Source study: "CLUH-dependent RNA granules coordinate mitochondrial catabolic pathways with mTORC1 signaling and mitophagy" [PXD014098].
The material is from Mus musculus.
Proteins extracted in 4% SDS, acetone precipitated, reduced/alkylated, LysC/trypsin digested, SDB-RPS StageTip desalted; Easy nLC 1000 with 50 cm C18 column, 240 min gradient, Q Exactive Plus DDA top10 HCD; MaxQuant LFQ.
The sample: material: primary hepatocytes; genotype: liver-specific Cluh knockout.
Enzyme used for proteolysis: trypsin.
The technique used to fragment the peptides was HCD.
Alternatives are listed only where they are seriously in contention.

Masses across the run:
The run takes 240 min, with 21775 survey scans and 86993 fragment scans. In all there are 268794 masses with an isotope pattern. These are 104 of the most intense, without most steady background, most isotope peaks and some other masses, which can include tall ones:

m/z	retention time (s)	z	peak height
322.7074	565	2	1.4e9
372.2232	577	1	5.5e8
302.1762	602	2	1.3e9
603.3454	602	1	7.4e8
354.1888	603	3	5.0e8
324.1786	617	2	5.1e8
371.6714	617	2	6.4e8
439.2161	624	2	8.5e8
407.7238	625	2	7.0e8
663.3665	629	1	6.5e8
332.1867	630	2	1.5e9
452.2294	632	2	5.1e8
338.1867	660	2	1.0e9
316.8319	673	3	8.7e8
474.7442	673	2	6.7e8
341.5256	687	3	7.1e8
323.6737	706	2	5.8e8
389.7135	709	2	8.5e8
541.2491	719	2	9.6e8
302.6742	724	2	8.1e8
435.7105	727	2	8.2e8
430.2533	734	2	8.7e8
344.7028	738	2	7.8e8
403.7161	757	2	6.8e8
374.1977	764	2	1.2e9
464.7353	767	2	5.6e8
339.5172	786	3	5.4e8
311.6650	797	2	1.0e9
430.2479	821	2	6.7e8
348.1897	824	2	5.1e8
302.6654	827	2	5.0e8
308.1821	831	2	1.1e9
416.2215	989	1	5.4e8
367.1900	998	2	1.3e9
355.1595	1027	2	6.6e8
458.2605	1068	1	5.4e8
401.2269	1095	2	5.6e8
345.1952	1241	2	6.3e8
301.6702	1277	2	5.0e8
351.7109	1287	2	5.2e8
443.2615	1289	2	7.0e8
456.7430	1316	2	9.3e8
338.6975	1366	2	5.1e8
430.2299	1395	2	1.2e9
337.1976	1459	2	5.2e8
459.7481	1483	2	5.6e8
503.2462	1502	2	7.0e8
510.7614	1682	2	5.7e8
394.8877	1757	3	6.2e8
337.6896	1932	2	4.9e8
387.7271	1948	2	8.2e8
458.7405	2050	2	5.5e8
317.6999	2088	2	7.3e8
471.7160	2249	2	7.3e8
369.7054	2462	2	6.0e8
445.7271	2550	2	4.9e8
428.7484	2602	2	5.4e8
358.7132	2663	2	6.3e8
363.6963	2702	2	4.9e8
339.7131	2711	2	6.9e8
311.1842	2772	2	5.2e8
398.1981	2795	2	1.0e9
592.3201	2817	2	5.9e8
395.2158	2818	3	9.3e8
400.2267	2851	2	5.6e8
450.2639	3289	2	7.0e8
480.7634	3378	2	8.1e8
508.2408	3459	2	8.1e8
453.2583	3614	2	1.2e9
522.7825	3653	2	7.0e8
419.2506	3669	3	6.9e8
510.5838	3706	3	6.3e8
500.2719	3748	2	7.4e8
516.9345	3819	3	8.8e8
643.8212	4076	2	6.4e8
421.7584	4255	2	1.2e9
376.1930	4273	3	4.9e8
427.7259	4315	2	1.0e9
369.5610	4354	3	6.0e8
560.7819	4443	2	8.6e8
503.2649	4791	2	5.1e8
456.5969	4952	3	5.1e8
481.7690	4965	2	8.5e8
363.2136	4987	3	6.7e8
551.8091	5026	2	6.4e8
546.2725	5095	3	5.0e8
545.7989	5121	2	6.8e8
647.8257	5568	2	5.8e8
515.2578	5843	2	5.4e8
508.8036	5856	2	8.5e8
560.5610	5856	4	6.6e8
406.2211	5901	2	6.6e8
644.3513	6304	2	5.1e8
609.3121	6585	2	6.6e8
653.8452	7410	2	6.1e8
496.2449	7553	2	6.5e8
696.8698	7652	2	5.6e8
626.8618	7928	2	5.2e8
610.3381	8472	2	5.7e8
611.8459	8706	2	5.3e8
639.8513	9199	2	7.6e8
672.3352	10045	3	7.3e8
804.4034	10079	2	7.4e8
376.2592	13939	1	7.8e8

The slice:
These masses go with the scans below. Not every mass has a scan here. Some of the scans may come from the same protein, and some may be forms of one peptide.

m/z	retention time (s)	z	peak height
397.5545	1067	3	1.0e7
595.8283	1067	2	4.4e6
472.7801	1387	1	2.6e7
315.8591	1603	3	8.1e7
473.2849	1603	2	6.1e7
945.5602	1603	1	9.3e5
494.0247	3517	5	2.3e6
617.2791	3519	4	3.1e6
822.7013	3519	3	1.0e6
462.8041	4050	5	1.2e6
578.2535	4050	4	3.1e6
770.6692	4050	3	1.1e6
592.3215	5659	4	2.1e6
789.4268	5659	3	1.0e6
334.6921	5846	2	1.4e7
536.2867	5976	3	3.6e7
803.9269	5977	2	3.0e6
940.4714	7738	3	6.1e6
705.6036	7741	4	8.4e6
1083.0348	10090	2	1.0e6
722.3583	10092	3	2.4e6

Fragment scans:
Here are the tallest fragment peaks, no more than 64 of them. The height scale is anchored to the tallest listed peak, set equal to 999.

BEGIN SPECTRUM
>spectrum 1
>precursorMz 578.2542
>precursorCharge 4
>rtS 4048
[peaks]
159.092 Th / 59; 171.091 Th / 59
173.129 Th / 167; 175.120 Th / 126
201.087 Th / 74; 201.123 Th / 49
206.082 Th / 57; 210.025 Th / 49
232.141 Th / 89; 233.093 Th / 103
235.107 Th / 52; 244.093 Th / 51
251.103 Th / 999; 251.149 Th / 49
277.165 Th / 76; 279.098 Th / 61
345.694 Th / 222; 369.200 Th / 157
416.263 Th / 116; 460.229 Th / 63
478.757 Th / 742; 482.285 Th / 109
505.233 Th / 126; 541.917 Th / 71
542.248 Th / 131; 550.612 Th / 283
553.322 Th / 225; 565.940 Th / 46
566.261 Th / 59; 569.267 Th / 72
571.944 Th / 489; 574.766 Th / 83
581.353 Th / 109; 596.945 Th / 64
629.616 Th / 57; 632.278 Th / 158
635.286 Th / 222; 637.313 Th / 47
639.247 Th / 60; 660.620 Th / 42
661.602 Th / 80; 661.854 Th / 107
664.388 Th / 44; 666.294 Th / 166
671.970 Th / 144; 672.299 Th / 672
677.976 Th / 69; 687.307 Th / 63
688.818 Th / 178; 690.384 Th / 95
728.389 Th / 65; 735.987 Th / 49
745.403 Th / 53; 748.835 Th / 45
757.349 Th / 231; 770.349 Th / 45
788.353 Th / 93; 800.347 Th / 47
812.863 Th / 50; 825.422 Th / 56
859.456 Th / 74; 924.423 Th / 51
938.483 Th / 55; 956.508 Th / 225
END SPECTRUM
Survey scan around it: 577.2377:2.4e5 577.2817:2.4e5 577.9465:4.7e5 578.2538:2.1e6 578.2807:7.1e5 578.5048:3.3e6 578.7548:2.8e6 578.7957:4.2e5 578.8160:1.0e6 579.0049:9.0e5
Ranking:
* DYQDFQHLDNDNDHHQLR, probability 99%
Assigned peaks:
  175.120 y1
  251.103 a2
  277.165 y4++
  279.098 b2
  345.694 y5++
  416.263 y3
  460.229 y7++
  505.233 y12+++
  553.322 y4
  574.766 y9++
  596.945 y14+++
  632.278 y10++
  635.286 y15+++
  677.976 y16+++
  688.818 y11++
  690.384 y5
  748.835 y12-NH3++
  757.349 y12++
  812.863 y13-NH3++

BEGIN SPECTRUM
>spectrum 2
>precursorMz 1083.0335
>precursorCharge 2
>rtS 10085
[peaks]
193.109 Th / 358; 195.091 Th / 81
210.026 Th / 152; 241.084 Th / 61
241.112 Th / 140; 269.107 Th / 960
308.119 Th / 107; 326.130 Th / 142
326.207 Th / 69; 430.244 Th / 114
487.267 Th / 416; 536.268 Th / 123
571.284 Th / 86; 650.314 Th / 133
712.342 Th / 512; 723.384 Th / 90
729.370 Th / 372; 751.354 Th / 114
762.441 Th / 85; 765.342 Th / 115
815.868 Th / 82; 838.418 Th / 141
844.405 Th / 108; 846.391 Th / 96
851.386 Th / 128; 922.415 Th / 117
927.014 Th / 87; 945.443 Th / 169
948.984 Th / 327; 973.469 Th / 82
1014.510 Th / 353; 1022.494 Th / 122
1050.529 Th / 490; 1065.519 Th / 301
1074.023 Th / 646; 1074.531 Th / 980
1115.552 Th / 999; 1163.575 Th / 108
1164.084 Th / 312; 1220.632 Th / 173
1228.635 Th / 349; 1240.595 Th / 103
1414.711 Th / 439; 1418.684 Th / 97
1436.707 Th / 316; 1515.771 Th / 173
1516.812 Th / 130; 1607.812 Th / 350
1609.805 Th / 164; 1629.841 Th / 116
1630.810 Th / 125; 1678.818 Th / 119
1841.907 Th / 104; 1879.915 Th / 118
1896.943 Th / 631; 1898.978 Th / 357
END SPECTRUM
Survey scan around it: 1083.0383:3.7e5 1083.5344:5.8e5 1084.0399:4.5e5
Ranking:
* HMGPLNTWIGLTDQNGPWK, probability 99%
Assigned peaks:
  241.112 a2
  269.107 b2
  308.119 b3-H2O
  326.130 b3
  430.244 y3
  487.267 y4
  536.268 b5
  650.314 b6
  712.342 y6-NH3
  729.370 y6
  751.354 b7
  844.405 y7
  945.443 y8
  948.984 y17++
  1014.510 y18++
  1050.529 b9
  1074.023 precursor-H2O++
  1074.531 precursor-NH3++
  1115.552 y10
  1220.632 b11
  1228.635 y11
  1414.711 y12
  1418.684 b13-H2O
  1436.707 b13
  1515.771 y13
  1678.818 b15
  1879.915 y17-NH3
  1896.943 y17

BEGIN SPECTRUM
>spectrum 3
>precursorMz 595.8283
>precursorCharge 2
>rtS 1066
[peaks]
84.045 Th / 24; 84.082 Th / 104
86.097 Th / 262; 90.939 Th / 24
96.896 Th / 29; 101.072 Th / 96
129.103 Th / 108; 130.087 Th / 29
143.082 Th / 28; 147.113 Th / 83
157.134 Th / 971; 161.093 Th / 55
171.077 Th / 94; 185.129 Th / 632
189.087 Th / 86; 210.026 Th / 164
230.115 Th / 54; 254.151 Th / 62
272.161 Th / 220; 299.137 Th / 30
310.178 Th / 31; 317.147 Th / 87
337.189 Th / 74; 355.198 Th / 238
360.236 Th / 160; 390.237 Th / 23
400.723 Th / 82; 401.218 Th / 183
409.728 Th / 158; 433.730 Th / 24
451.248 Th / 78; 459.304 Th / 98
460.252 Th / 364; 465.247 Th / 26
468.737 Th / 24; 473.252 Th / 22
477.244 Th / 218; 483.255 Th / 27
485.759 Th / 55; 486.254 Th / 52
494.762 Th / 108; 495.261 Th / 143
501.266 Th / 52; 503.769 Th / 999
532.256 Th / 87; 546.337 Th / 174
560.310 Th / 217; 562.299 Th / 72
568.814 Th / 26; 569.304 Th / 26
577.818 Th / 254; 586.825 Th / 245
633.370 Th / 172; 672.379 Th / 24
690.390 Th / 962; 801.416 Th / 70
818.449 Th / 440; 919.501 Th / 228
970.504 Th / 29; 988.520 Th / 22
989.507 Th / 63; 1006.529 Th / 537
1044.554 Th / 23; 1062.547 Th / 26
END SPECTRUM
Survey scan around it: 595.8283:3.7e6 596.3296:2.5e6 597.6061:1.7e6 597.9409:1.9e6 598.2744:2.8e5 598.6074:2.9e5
Ranking:
* ALSTQGSSVGRK, probability 99%
Assigned peaks:
  84.045 imm Q-NH3
  84.082 imm K-NH3
  86.097 imm L/I
  101.072 imm Q
  129.103 y1-H2O
  130.087 y1-NH3
  147.113 y1
  157.134 a2
  161.093 int ST-CO
  171.077 int ST-H2O
  185.129 b2
  189.087 int ST
  230.115 int TQ
  254.151 b3-H2O
  272.161 b3
  299.137 int STQ-H2O
  317.147 int STQ
  337.189 y7-NH3++
  355.198 b4-H2O
  360.236 y3
  400.723 y8-H2O++
  401.218 y8-NH3++
  409.728 y8++
  451.248 y9-H2O++
  459.304 y4
  460.252 y9++
  483.255 b5-H2O
  494.762 y10-H2O++
  501.266 b5
  503.769 y10++
  546.337 y5
  560.310 y11++
  586.825 precursor-H2O++
  633.370 y6
  672.379 y7-H2O
  690.390 y7
  801.416 y8-NH3
  818.449 y8
  919.501 y9
  988.520 y10-H2O
  989.507 y10-NH3
  1006.529 y10
  1044.554 b11

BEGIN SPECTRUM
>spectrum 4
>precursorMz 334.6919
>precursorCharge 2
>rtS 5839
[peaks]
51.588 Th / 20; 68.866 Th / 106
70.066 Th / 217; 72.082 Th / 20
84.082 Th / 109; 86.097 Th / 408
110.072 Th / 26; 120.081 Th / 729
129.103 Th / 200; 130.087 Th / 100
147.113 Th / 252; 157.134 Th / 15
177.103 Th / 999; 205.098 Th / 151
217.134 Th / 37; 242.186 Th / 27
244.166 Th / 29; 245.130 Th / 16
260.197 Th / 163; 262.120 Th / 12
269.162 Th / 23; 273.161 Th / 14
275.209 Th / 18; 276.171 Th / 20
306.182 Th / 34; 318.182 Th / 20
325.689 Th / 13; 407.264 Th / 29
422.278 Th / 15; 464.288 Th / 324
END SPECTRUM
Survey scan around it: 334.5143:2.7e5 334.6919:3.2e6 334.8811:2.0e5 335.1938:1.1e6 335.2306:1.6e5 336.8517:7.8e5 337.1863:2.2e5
Ranking: unknown

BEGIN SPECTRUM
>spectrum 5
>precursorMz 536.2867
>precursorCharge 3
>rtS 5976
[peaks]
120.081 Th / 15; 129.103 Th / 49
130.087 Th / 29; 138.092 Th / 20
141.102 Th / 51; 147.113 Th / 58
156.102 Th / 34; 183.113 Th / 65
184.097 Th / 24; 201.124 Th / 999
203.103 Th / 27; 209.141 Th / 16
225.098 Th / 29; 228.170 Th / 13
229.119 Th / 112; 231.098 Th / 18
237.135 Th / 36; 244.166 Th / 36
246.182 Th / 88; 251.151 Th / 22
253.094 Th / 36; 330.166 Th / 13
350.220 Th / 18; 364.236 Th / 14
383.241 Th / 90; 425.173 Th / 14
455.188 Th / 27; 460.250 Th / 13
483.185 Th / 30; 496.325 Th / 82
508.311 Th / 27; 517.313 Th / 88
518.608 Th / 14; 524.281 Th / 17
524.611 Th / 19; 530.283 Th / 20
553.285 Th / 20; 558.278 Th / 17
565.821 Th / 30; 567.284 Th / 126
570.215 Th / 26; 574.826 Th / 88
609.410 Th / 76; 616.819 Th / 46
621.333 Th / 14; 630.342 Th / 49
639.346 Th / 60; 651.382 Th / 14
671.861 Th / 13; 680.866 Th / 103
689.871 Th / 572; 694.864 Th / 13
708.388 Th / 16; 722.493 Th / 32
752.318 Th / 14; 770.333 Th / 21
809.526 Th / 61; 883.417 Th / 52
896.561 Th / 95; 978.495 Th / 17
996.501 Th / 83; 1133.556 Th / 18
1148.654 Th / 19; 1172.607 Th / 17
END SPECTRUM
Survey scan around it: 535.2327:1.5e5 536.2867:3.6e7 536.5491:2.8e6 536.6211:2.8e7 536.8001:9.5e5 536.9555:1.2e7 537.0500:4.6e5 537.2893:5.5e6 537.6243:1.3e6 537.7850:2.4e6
Ranking:
* DLTEDHSSLLLHVK, probability 99%
Assigned peaks:
  129.103 y1-H2O
  130.087 y1-NH3
  147.113 y1
  201.124 a2
  203.103 int TE-CO
  209.141 int HV-CO
  225.098 int HS
  228.170 y2-H2O
  229.119 b2
  231.098 int TE
  237.135 int HV
  246.182 y2
  251.151 int LH
  253.094 int DH
  330.166 b3
  350.220 int LHV
  364.236 int LLH
  383.241 y3
  460.250 y12+++
  483.185 int TEDH
  496.325 y4
  508.311 y9-H2O++
  517.313 y9++
  530.283 precursor-H2O+++
  565.821 y10-H2O++
  574.826 y10++
  609.410 y5
  630.342 y11-H2O++
  639.346 y11++
  680.866 y12-H2O++
  689.871 y12++
  722.493 y6
  809.526 y7
  896.561 y8
  1148.654 y10

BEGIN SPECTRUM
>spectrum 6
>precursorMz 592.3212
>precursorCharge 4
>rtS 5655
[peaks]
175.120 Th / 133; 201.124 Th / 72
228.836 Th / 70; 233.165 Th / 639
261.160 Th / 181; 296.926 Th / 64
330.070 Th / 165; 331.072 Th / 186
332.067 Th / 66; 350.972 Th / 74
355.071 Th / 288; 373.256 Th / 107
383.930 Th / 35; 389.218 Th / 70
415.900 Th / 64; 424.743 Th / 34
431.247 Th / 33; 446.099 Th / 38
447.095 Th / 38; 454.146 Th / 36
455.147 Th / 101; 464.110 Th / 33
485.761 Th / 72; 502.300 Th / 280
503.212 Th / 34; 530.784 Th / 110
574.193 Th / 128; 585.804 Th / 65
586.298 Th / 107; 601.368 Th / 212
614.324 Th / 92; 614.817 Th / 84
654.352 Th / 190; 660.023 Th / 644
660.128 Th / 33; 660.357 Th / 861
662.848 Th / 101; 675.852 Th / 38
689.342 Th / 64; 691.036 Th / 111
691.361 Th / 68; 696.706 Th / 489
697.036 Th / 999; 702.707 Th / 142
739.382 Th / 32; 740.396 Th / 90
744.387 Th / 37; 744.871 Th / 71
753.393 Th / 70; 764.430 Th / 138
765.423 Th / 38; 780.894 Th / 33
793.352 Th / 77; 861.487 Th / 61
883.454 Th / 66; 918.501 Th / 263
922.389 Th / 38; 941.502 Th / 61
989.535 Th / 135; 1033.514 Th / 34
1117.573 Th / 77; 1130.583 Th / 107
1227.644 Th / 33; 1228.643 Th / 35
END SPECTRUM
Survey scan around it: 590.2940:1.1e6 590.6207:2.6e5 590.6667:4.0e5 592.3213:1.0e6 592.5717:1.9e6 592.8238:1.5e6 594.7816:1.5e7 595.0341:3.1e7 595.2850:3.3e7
Ranking:
* FLQPGSQRKPPPDGPYVEVVR, probability 99%
Assigned peaks:
  175.120 y1
  233.165 a2
  261.160 b2
  373.256 y3
  389.218 b3
  431.247 y7++
  502.300 y4
  601.368 y5
  614.324 y11++
  660.023 y18+++
  660.357 y18+++ M+1
  662.848 y12++
  702.707 y19+++
  740.396 y20+++
  744.387 b14-H2O++
  744.871 b14-NH3++
  753.393 b14++
  764.430 y6
  861.487 y7
  883.454 b16++
  918.501 y8
  989.535 y18++
  1033.514 y9
  1130.583 y10
  1227.644 y11
  1228.643 y11 M+1

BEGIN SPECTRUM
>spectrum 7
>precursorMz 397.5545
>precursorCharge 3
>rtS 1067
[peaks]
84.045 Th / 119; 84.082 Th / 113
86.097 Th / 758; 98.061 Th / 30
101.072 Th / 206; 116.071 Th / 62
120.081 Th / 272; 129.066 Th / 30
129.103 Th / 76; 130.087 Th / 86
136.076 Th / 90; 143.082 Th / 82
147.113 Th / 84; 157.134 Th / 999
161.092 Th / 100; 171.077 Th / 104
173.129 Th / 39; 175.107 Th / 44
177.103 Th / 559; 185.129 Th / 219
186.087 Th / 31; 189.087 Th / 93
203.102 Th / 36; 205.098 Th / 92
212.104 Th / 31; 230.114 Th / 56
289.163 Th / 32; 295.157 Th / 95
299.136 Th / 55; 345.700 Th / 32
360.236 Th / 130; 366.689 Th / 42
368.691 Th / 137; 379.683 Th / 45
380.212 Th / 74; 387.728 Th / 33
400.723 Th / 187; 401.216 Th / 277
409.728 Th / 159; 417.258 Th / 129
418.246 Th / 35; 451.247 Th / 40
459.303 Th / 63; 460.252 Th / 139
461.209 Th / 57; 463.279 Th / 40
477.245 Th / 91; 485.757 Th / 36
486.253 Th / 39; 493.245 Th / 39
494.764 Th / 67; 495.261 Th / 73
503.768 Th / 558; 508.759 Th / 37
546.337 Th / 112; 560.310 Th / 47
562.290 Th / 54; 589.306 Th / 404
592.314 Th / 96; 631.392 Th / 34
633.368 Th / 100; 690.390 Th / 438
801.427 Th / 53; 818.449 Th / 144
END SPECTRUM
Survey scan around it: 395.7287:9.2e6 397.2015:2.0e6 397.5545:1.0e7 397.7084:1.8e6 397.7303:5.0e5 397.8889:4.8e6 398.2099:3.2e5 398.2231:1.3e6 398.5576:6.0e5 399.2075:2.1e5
The same neutral mass as scan 3, in a different charge state and at about the same time. Shared peaks include scan 3's y5, y6, y7, y8, y8++, y9++, y10++ and y11++.
Ranking:
* ALSTQGSSVGRK, probability 99%
Assigned peaks:
  84.045 imm Q-NH3
  84.082 imm K-NH3
  86.097 imm L/I
  101.072 imm Q
  129.103 y1-H2O
  130.087 y1-NH3
  147.113 y1
  157.134 a2
  161.092 int ST-CO
  171.077 int ST-H2O
  185.129 b2
  186.087 int QG
  189.087 int ST
  212.104 int TQ-H2O
  230.114 int TQ
  345.700 y7++
  360.236 y3
  400.723 y8-H2O++
  401.216 y8-NH3++
  409.728 y8++
  451.247 y9-H2O++
  459.303 y4
  460.252 y9++
  494.764 y10-H2O++
  495.261 y10-H2O++ M+1
  503.768 y10++
  546.337 y5
  560.310 y11++
  633.368 y6
  690.390 y7
  801.427 y8-NH3
  818.449 y8

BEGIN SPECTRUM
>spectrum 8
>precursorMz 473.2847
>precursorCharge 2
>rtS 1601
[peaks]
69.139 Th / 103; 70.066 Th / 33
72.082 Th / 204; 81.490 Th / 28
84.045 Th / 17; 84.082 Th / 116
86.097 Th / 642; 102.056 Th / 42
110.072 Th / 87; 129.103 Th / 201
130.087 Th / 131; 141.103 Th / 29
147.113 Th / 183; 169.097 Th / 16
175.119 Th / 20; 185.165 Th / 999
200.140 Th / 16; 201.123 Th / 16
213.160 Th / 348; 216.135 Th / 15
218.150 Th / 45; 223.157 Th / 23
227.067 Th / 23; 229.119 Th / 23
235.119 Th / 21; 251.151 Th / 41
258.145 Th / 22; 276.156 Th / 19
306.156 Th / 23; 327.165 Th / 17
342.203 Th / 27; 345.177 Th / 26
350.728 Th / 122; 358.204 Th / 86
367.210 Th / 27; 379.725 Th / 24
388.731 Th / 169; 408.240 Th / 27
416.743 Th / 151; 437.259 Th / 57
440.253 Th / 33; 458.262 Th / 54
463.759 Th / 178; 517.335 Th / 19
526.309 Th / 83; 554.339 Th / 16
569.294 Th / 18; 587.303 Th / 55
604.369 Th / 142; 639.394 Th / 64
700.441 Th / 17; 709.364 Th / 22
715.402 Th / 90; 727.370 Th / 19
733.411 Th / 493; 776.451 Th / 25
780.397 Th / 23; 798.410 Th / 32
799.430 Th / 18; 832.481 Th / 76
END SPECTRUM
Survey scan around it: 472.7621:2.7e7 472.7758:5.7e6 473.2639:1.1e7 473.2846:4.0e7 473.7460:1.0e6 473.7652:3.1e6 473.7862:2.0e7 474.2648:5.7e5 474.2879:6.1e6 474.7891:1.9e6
Ranking:
* LVESKLEK, probability 99%
Assigned peaks:
  72.082 imm V
  84.045 imm E-H2O
  84.082 imm K-NH3
  86.097 imm L/I
  102.056 imm E
  129.103 y1-H2O
  130.087 y1-NH3
  147.113 y1
  185.165 a2
  201.123 int VE-CO
  213.160 b2
  216.135 int SK
  229.119 int VE
  258.145 y2-H2O
  276.156 y2
  327.165 int ESK-H2O
  342.203 b3
  345.177 int ESK
  358.204 y6-H2O++
  367.210 y6++
  416.743 y7++
  458.262 int ESKL
  517.335 y4
  604.369 y5
  715.402 y6-H2O
  733.411 y6
  832.481 y7

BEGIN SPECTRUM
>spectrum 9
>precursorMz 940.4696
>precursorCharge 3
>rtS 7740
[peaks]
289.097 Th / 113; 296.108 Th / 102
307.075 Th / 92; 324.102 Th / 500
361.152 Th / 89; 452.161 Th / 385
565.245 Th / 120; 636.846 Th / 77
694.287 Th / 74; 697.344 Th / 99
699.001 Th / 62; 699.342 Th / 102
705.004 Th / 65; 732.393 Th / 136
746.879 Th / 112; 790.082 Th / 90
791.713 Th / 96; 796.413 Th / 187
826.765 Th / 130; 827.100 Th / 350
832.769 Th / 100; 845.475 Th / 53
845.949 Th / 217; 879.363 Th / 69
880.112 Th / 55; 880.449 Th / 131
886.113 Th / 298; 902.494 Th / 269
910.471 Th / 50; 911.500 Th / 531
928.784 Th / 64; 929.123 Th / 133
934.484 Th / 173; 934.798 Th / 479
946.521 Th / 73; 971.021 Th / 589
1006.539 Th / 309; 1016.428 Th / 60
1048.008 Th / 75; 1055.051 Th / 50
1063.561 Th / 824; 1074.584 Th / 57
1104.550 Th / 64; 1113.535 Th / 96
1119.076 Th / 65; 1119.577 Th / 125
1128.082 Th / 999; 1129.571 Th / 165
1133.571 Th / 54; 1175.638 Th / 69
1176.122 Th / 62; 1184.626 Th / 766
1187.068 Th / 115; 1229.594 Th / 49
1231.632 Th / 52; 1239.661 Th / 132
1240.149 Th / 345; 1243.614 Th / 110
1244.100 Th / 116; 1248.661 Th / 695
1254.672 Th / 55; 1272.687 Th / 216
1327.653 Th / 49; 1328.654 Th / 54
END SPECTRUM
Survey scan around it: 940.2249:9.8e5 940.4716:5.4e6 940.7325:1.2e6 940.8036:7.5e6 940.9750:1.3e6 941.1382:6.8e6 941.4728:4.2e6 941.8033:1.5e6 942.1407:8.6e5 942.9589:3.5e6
Ranking:
* YC[Carbamidomethyl]QLENAHLVVVTSRDEQNFLQR, probability 99%
Assigned peaks:
  289.097 int C[Carbamidomethyl]Q
  296.108 a2
  324.102 b2
  452.161 b3
  565.245 b4
  694.287 b5
  697.344 y11++
  746.879 y12++
  790.082 y20+++
  796.413 y13++
  832.769 y21+++
  845.949 y14++
  879.363 b7
  886.113 y22+++
  902.494 y15++
  934.484 y7
  934.798 precursor-NH3+++
  971.021 y16++
  1006.539 y17++
  1016.428 b8
  1055.051 y18-NH3++
  1063.561 y18++
  1119.076 y19-H2O++
  1119.577 y19-NH3++
  1128.082 y19++
  1176.122 y20-NH3++
  1184.626 y20++
  1239.661 y21-H2O++
  1240.149 y21-NH3++
  1248.661 y21++
  1327.653 b11
  1328.654 b11 M+1
Looks chimeric with: VISHAISEHVEDAGVHSGDATLM[Oxidation]LPTQTISQGAIEK (4+), giving y7 732.393, y8 845.475, y9 946.521, y10 1074.584, y12 1272.687

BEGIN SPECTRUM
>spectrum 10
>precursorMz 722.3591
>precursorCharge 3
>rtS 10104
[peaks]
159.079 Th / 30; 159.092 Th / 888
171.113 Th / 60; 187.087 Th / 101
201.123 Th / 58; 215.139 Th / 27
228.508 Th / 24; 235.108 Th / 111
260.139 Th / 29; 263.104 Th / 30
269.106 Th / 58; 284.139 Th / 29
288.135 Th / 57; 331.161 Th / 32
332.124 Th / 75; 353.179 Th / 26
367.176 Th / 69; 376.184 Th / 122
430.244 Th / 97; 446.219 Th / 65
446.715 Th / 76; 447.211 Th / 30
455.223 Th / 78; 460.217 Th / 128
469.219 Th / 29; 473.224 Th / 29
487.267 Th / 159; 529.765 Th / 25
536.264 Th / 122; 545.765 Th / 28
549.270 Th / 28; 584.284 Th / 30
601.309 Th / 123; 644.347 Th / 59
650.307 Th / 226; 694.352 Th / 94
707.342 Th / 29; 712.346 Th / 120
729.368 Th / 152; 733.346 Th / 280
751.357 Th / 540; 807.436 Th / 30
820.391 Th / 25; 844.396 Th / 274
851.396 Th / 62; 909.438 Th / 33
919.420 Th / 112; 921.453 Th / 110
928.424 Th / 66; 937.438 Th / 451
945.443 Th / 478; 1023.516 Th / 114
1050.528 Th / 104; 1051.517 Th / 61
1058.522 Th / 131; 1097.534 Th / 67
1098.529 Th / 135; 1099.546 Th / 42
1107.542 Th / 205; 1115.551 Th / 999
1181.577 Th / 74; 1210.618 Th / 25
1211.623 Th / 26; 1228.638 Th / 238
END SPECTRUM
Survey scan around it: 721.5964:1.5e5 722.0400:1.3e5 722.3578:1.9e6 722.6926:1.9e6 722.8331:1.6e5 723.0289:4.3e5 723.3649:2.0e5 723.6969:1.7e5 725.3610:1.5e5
The same neutral mass as scan 2, in a different charge state and at about the same time. Recurring here: scan 2's b9, y3, y4, y6, y7, y8, y10 and y11.
Ranking:
* HMGPLNTWIGLTDQNGPWK, probability 99%
Assigned peaks:
  159.092 imm W
  171.113 int IG
  215.139 int LT
  260.139 int TW-CO
  269.106 b2
  284.139 int PW
  288.135 int TW
  367.176 b7-H2O++
  376.184 b7++
  430.244 y3
  460.217 b8-H2O++
  469.219 b8++
  473.224 y8++
  487.267 y4
  529.765 y9++
  536.264 b5
  545.765 b10-NH3++
  549.270 y10-H2O++
  584.284 y5-NH3
  601.309 y5
  650.307 b6
  712.346 y6-NH3
  729.368 y6
  733.346 b7-H2O
  751.357 b7
  844.396 y7
  909.438 a8
  919.420 b8-H2O
  928.424 y8-NH3
  937.438 b8
  945.443 y8
  1050.528 b9
  1058.522 y9
  1097.534 y10-H2O
  1098.529 y10-NH3
  1107.542 b10
  1115.551 y10
  1210.618 y11-H2O
  1211.623 y11-NH3
  1228.638 y11

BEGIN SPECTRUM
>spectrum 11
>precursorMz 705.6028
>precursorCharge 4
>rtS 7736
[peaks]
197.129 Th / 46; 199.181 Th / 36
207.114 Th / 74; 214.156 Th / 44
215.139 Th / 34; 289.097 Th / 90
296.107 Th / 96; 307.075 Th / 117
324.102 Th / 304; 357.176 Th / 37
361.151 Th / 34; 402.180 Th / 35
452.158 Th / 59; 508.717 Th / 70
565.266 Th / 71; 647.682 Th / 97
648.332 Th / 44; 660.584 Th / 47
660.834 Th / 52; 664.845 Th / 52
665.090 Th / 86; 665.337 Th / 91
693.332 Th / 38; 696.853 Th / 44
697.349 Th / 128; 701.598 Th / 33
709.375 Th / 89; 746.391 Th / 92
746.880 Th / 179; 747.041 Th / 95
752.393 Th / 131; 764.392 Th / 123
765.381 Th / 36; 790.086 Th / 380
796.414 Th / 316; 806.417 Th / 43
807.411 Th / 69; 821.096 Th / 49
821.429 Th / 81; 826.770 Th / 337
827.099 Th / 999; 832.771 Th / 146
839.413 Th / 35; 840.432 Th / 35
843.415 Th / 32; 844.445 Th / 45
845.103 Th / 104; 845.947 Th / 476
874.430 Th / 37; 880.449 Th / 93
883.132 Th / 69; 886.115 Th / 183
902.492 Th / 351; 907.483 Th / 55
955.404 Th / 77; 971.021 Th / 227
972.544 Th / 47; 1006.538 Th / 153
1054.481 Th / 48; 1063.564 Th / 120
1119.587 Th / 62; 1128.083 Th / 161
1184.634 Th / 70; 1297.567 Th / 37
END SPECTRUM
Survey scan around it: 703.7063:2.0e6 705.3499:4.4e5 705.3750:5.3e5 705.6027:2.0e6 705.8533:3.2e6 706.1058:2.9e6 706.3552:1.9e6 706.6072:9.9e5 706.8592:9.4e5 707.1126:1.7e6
The same neutral mass as scan 9, in a different charge state and at about the same time. Recurring here: scan 9's y16++, y17++, y18++, y19++, y20++, y20+++, y21+++ and y22+++.
Ranking:
* YC[Carbamidomethyl]QLENAHLVVVTSRDEQNFLQR, probability 98%
Assigned peaks:
  289.097 int C[Carbamidomethyl]Q
  296.107 a2
  324.102 b2
  357.176 int LEN
  402.180 int C[Carbamidomethyl]QL
  452.158 b3
  508.717 b8++
  647.682 y16+++
  697.349 y11++
  709.375 y18+++
  746.880 y12++
  752.393 y19+++
  764.392 b13++
  790.086 y20+++
  796.414 y13++
  832.771 y21+++
  845.947 y14++
  886.115 y22+++
  902.492 y15++
  971.021 y16++
  1006.538 y17++
  1063.564 y18++
  1128.083 y19++
  1184.634 y20++

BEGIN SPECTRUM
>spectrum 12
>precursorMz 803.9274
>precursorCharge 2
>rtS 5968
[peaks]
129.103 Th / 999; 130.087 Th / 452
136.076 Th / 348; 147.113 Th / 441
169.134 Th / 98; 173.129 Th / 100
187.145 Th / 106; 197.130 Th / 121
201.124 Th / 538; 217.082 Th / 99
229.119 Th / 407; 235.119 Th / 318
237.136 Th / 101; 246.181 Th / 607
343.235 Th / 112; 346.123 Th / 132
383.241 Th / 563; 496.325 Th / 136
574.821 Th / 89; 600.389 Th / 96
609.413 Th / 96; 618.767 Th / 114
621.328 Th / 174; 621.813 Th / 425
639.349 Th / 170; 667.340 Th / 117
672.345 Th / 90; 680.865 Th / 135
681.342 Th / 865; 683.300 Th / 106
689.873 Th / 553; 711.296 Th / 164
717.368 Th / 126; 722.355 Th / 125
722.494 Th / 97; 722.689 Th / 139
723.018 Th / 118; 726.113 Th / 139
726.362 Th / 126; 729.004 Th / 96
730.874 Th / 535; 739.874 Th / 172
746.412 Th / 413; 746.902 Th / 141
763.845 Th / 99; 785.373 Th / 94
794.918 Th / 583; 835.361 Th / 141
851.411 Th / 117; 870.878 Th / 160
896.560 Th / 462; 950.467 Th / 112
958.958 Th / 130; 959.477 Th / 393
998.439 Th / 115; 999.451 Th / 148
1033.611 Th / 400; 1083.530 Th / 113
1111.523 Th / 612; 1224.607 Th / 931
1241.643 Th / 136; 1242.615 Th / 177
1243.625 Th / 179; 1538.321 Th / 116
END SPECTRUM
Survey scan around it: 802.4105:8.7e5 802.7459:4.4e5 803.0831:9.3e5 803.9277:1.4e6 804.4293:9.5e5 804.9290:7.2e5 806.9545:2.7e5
Same neutral mass as scan 5, in a different charge state and at about the same time. The peaks in common include scan 5's y3, y4, y5, y6, y8, y10++, y11++ and y12++.
Ranking:
* DLTEDHSSLLLHVK, probability 99%
Assigned peaks:
  129.103 y1-H2O
  130.087 y1-NH3
  147.113 y1
  201.124 a2
  229.119 b2
  237.136 int HV
  246.181 y2
  346.123 int TED
  383.241 y3
  496.325 y4
  574.821 y10++
  609.413 y5
  639.349 y11++
  680.865 y12-H2O++
  681.342 b12++
  683.300 a6
  689.873 y12++
  711.296 b6
  722.494 y6
  730.874 b13++
  746.412 y13++
  794.918 precursor-H2O++
  896.560 y8
  998.439 b9
  1033.611 y9
  1083.530 a10
  1111.523 b10
  1224.607 b11

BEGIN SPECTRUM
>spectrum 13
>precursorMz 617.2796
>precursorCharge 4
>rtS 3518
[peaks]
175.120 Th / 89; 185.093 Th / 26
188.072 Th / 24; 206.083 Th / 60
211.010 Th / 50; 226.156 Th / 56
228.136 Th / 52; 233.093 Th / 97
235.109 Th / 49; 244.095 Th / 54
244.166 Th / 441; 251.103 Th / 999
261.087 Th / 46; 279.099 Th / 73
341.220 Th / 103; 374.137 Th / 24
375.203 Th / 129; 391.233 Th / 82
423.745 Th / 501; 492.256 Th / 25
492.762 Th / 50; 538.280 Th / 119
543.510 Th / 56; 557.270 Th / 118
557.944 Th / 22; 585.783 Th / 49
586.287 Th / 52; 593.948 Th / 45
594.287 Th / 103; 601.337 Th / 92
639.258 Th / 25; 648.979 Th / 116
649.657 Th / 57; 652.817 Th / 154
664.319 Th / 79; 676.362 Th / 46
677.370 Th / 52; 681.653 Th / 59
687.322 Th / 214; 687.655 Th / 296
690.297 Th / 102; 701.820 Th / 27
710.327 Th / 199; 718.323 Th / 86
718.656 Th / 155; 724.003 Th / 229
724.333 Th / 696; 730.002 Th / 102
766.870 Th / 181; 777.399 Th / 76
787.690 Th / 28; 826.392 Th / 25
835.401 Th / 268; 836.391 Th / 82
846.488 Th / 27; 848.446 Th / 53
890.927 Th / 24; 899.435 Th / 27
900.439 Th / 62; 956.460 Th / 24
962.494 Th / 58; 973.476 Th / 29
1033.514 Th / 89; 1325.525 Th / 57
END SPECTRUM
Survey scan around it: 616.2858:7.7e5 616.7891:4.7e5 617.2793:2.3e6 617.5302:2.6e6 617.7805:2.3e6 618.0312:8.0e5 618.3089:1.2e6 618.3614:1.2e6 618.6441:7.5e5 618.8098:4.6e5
Compared with scan 1, the neutral mass is about 156.10 Da heavier. The peaks in common include scan 1's b2 and y1. Moved by the same mass, divided by the ion's charge: scan 1's y5 to 846.488 (y6 here), y5++ to 423.745 (y6++ here), y7++ to 538.280 (y8++ here), y9++ to 652.817 (y10++ here), y10++ to 710.327 (y11++ here).
Ranking:
* DYQDFQHLDNDNDHHQLRR, probability 99%
Assigned peaks:
  175.120 y1
  244.095 int QD
  251.103 a2
  261.087 b2-H2O
  279.099 b2
  423.745 y6++
  538.280 y8++
  557.270 y13+++
  648.979 y15+++
  652.817 y10++
  687.322 y16+++
  687.655 y16+++ M+1
  701.820 y11-NH3++
  710.327 y11++
  730.002 y17+++
  766.870 y12++
  826.392 y13-H2O++
  835.401 y13++
  846.488 y6
  890.927 y14-NH3++
  899.435 y14++

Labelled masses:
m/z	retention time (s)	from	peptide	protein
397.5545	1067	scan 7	ALSTQGSSVGRK	Asgr1
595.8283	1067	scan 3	ALSTQGSSVGRK	Asgr1
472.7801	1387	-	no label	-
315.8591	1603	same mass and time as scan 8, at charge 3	LVESKLEK	Asgr1
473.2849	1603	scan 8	LVESKLEK	Asgr1
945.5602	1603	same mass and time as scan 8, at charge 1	LVESKLEK	Asgr1
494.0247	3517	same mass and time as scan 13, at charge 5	DYQDFQHLDNDNDHHQLRR	Asgr1
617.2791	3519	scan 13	DYQDFQHLDNDNDHHQLRR	Asgr1
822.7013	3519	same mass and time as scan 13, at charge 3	DYQDFQHLDNDNDHHQLRR	Asgr1
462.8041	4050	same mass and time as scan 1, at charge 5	DYQDFQHLDNDNDHHQLR	Asgr1
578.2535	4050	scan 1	DYQDFQHLDNDNDHHQLR	Asgr1
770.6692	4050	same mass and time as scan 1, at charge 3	DYQDFQHLDNDNDHHQLR	Asgr1
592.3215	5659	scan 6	FLQPGSQRKPPPDGPYVEVVR	Gsta4
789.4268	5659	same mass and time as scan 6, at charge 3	FLQPGSQRKPPPDGPYVEVVR	Gsta4
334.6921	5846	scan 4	no label	-
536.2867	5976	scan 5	DLTEDHSSLLLHVK	Asgr1
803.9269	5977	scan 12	DLTEDHSSLLLHVK	Asgr1
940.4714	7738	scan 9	YC[Carbamidomethyl]QLENAHLVVVTSRDEQNFLQR	Asgr1
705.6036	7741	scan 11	YC[Carbamidomethyl]QLENAHLVVVTSRDEQNFLQR	Asgr1
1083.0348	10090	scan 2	HMGPLNTWIGLTDQNGPWK	Asgr1
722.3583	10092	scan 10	HMGPLNTWIGLTDQNGPWK	Asgr1

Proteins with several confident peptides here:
- Scans 1, 2, 3, 5, 7, 8, 9, 10, 11, 12 and 13: 7 peptides of Asialoglycoprotein receptor 1 (Asgr1, P34927). These scans cover residues 4-22, 89-100, 103-110, 114-127 and 180-221 of its 284 residues.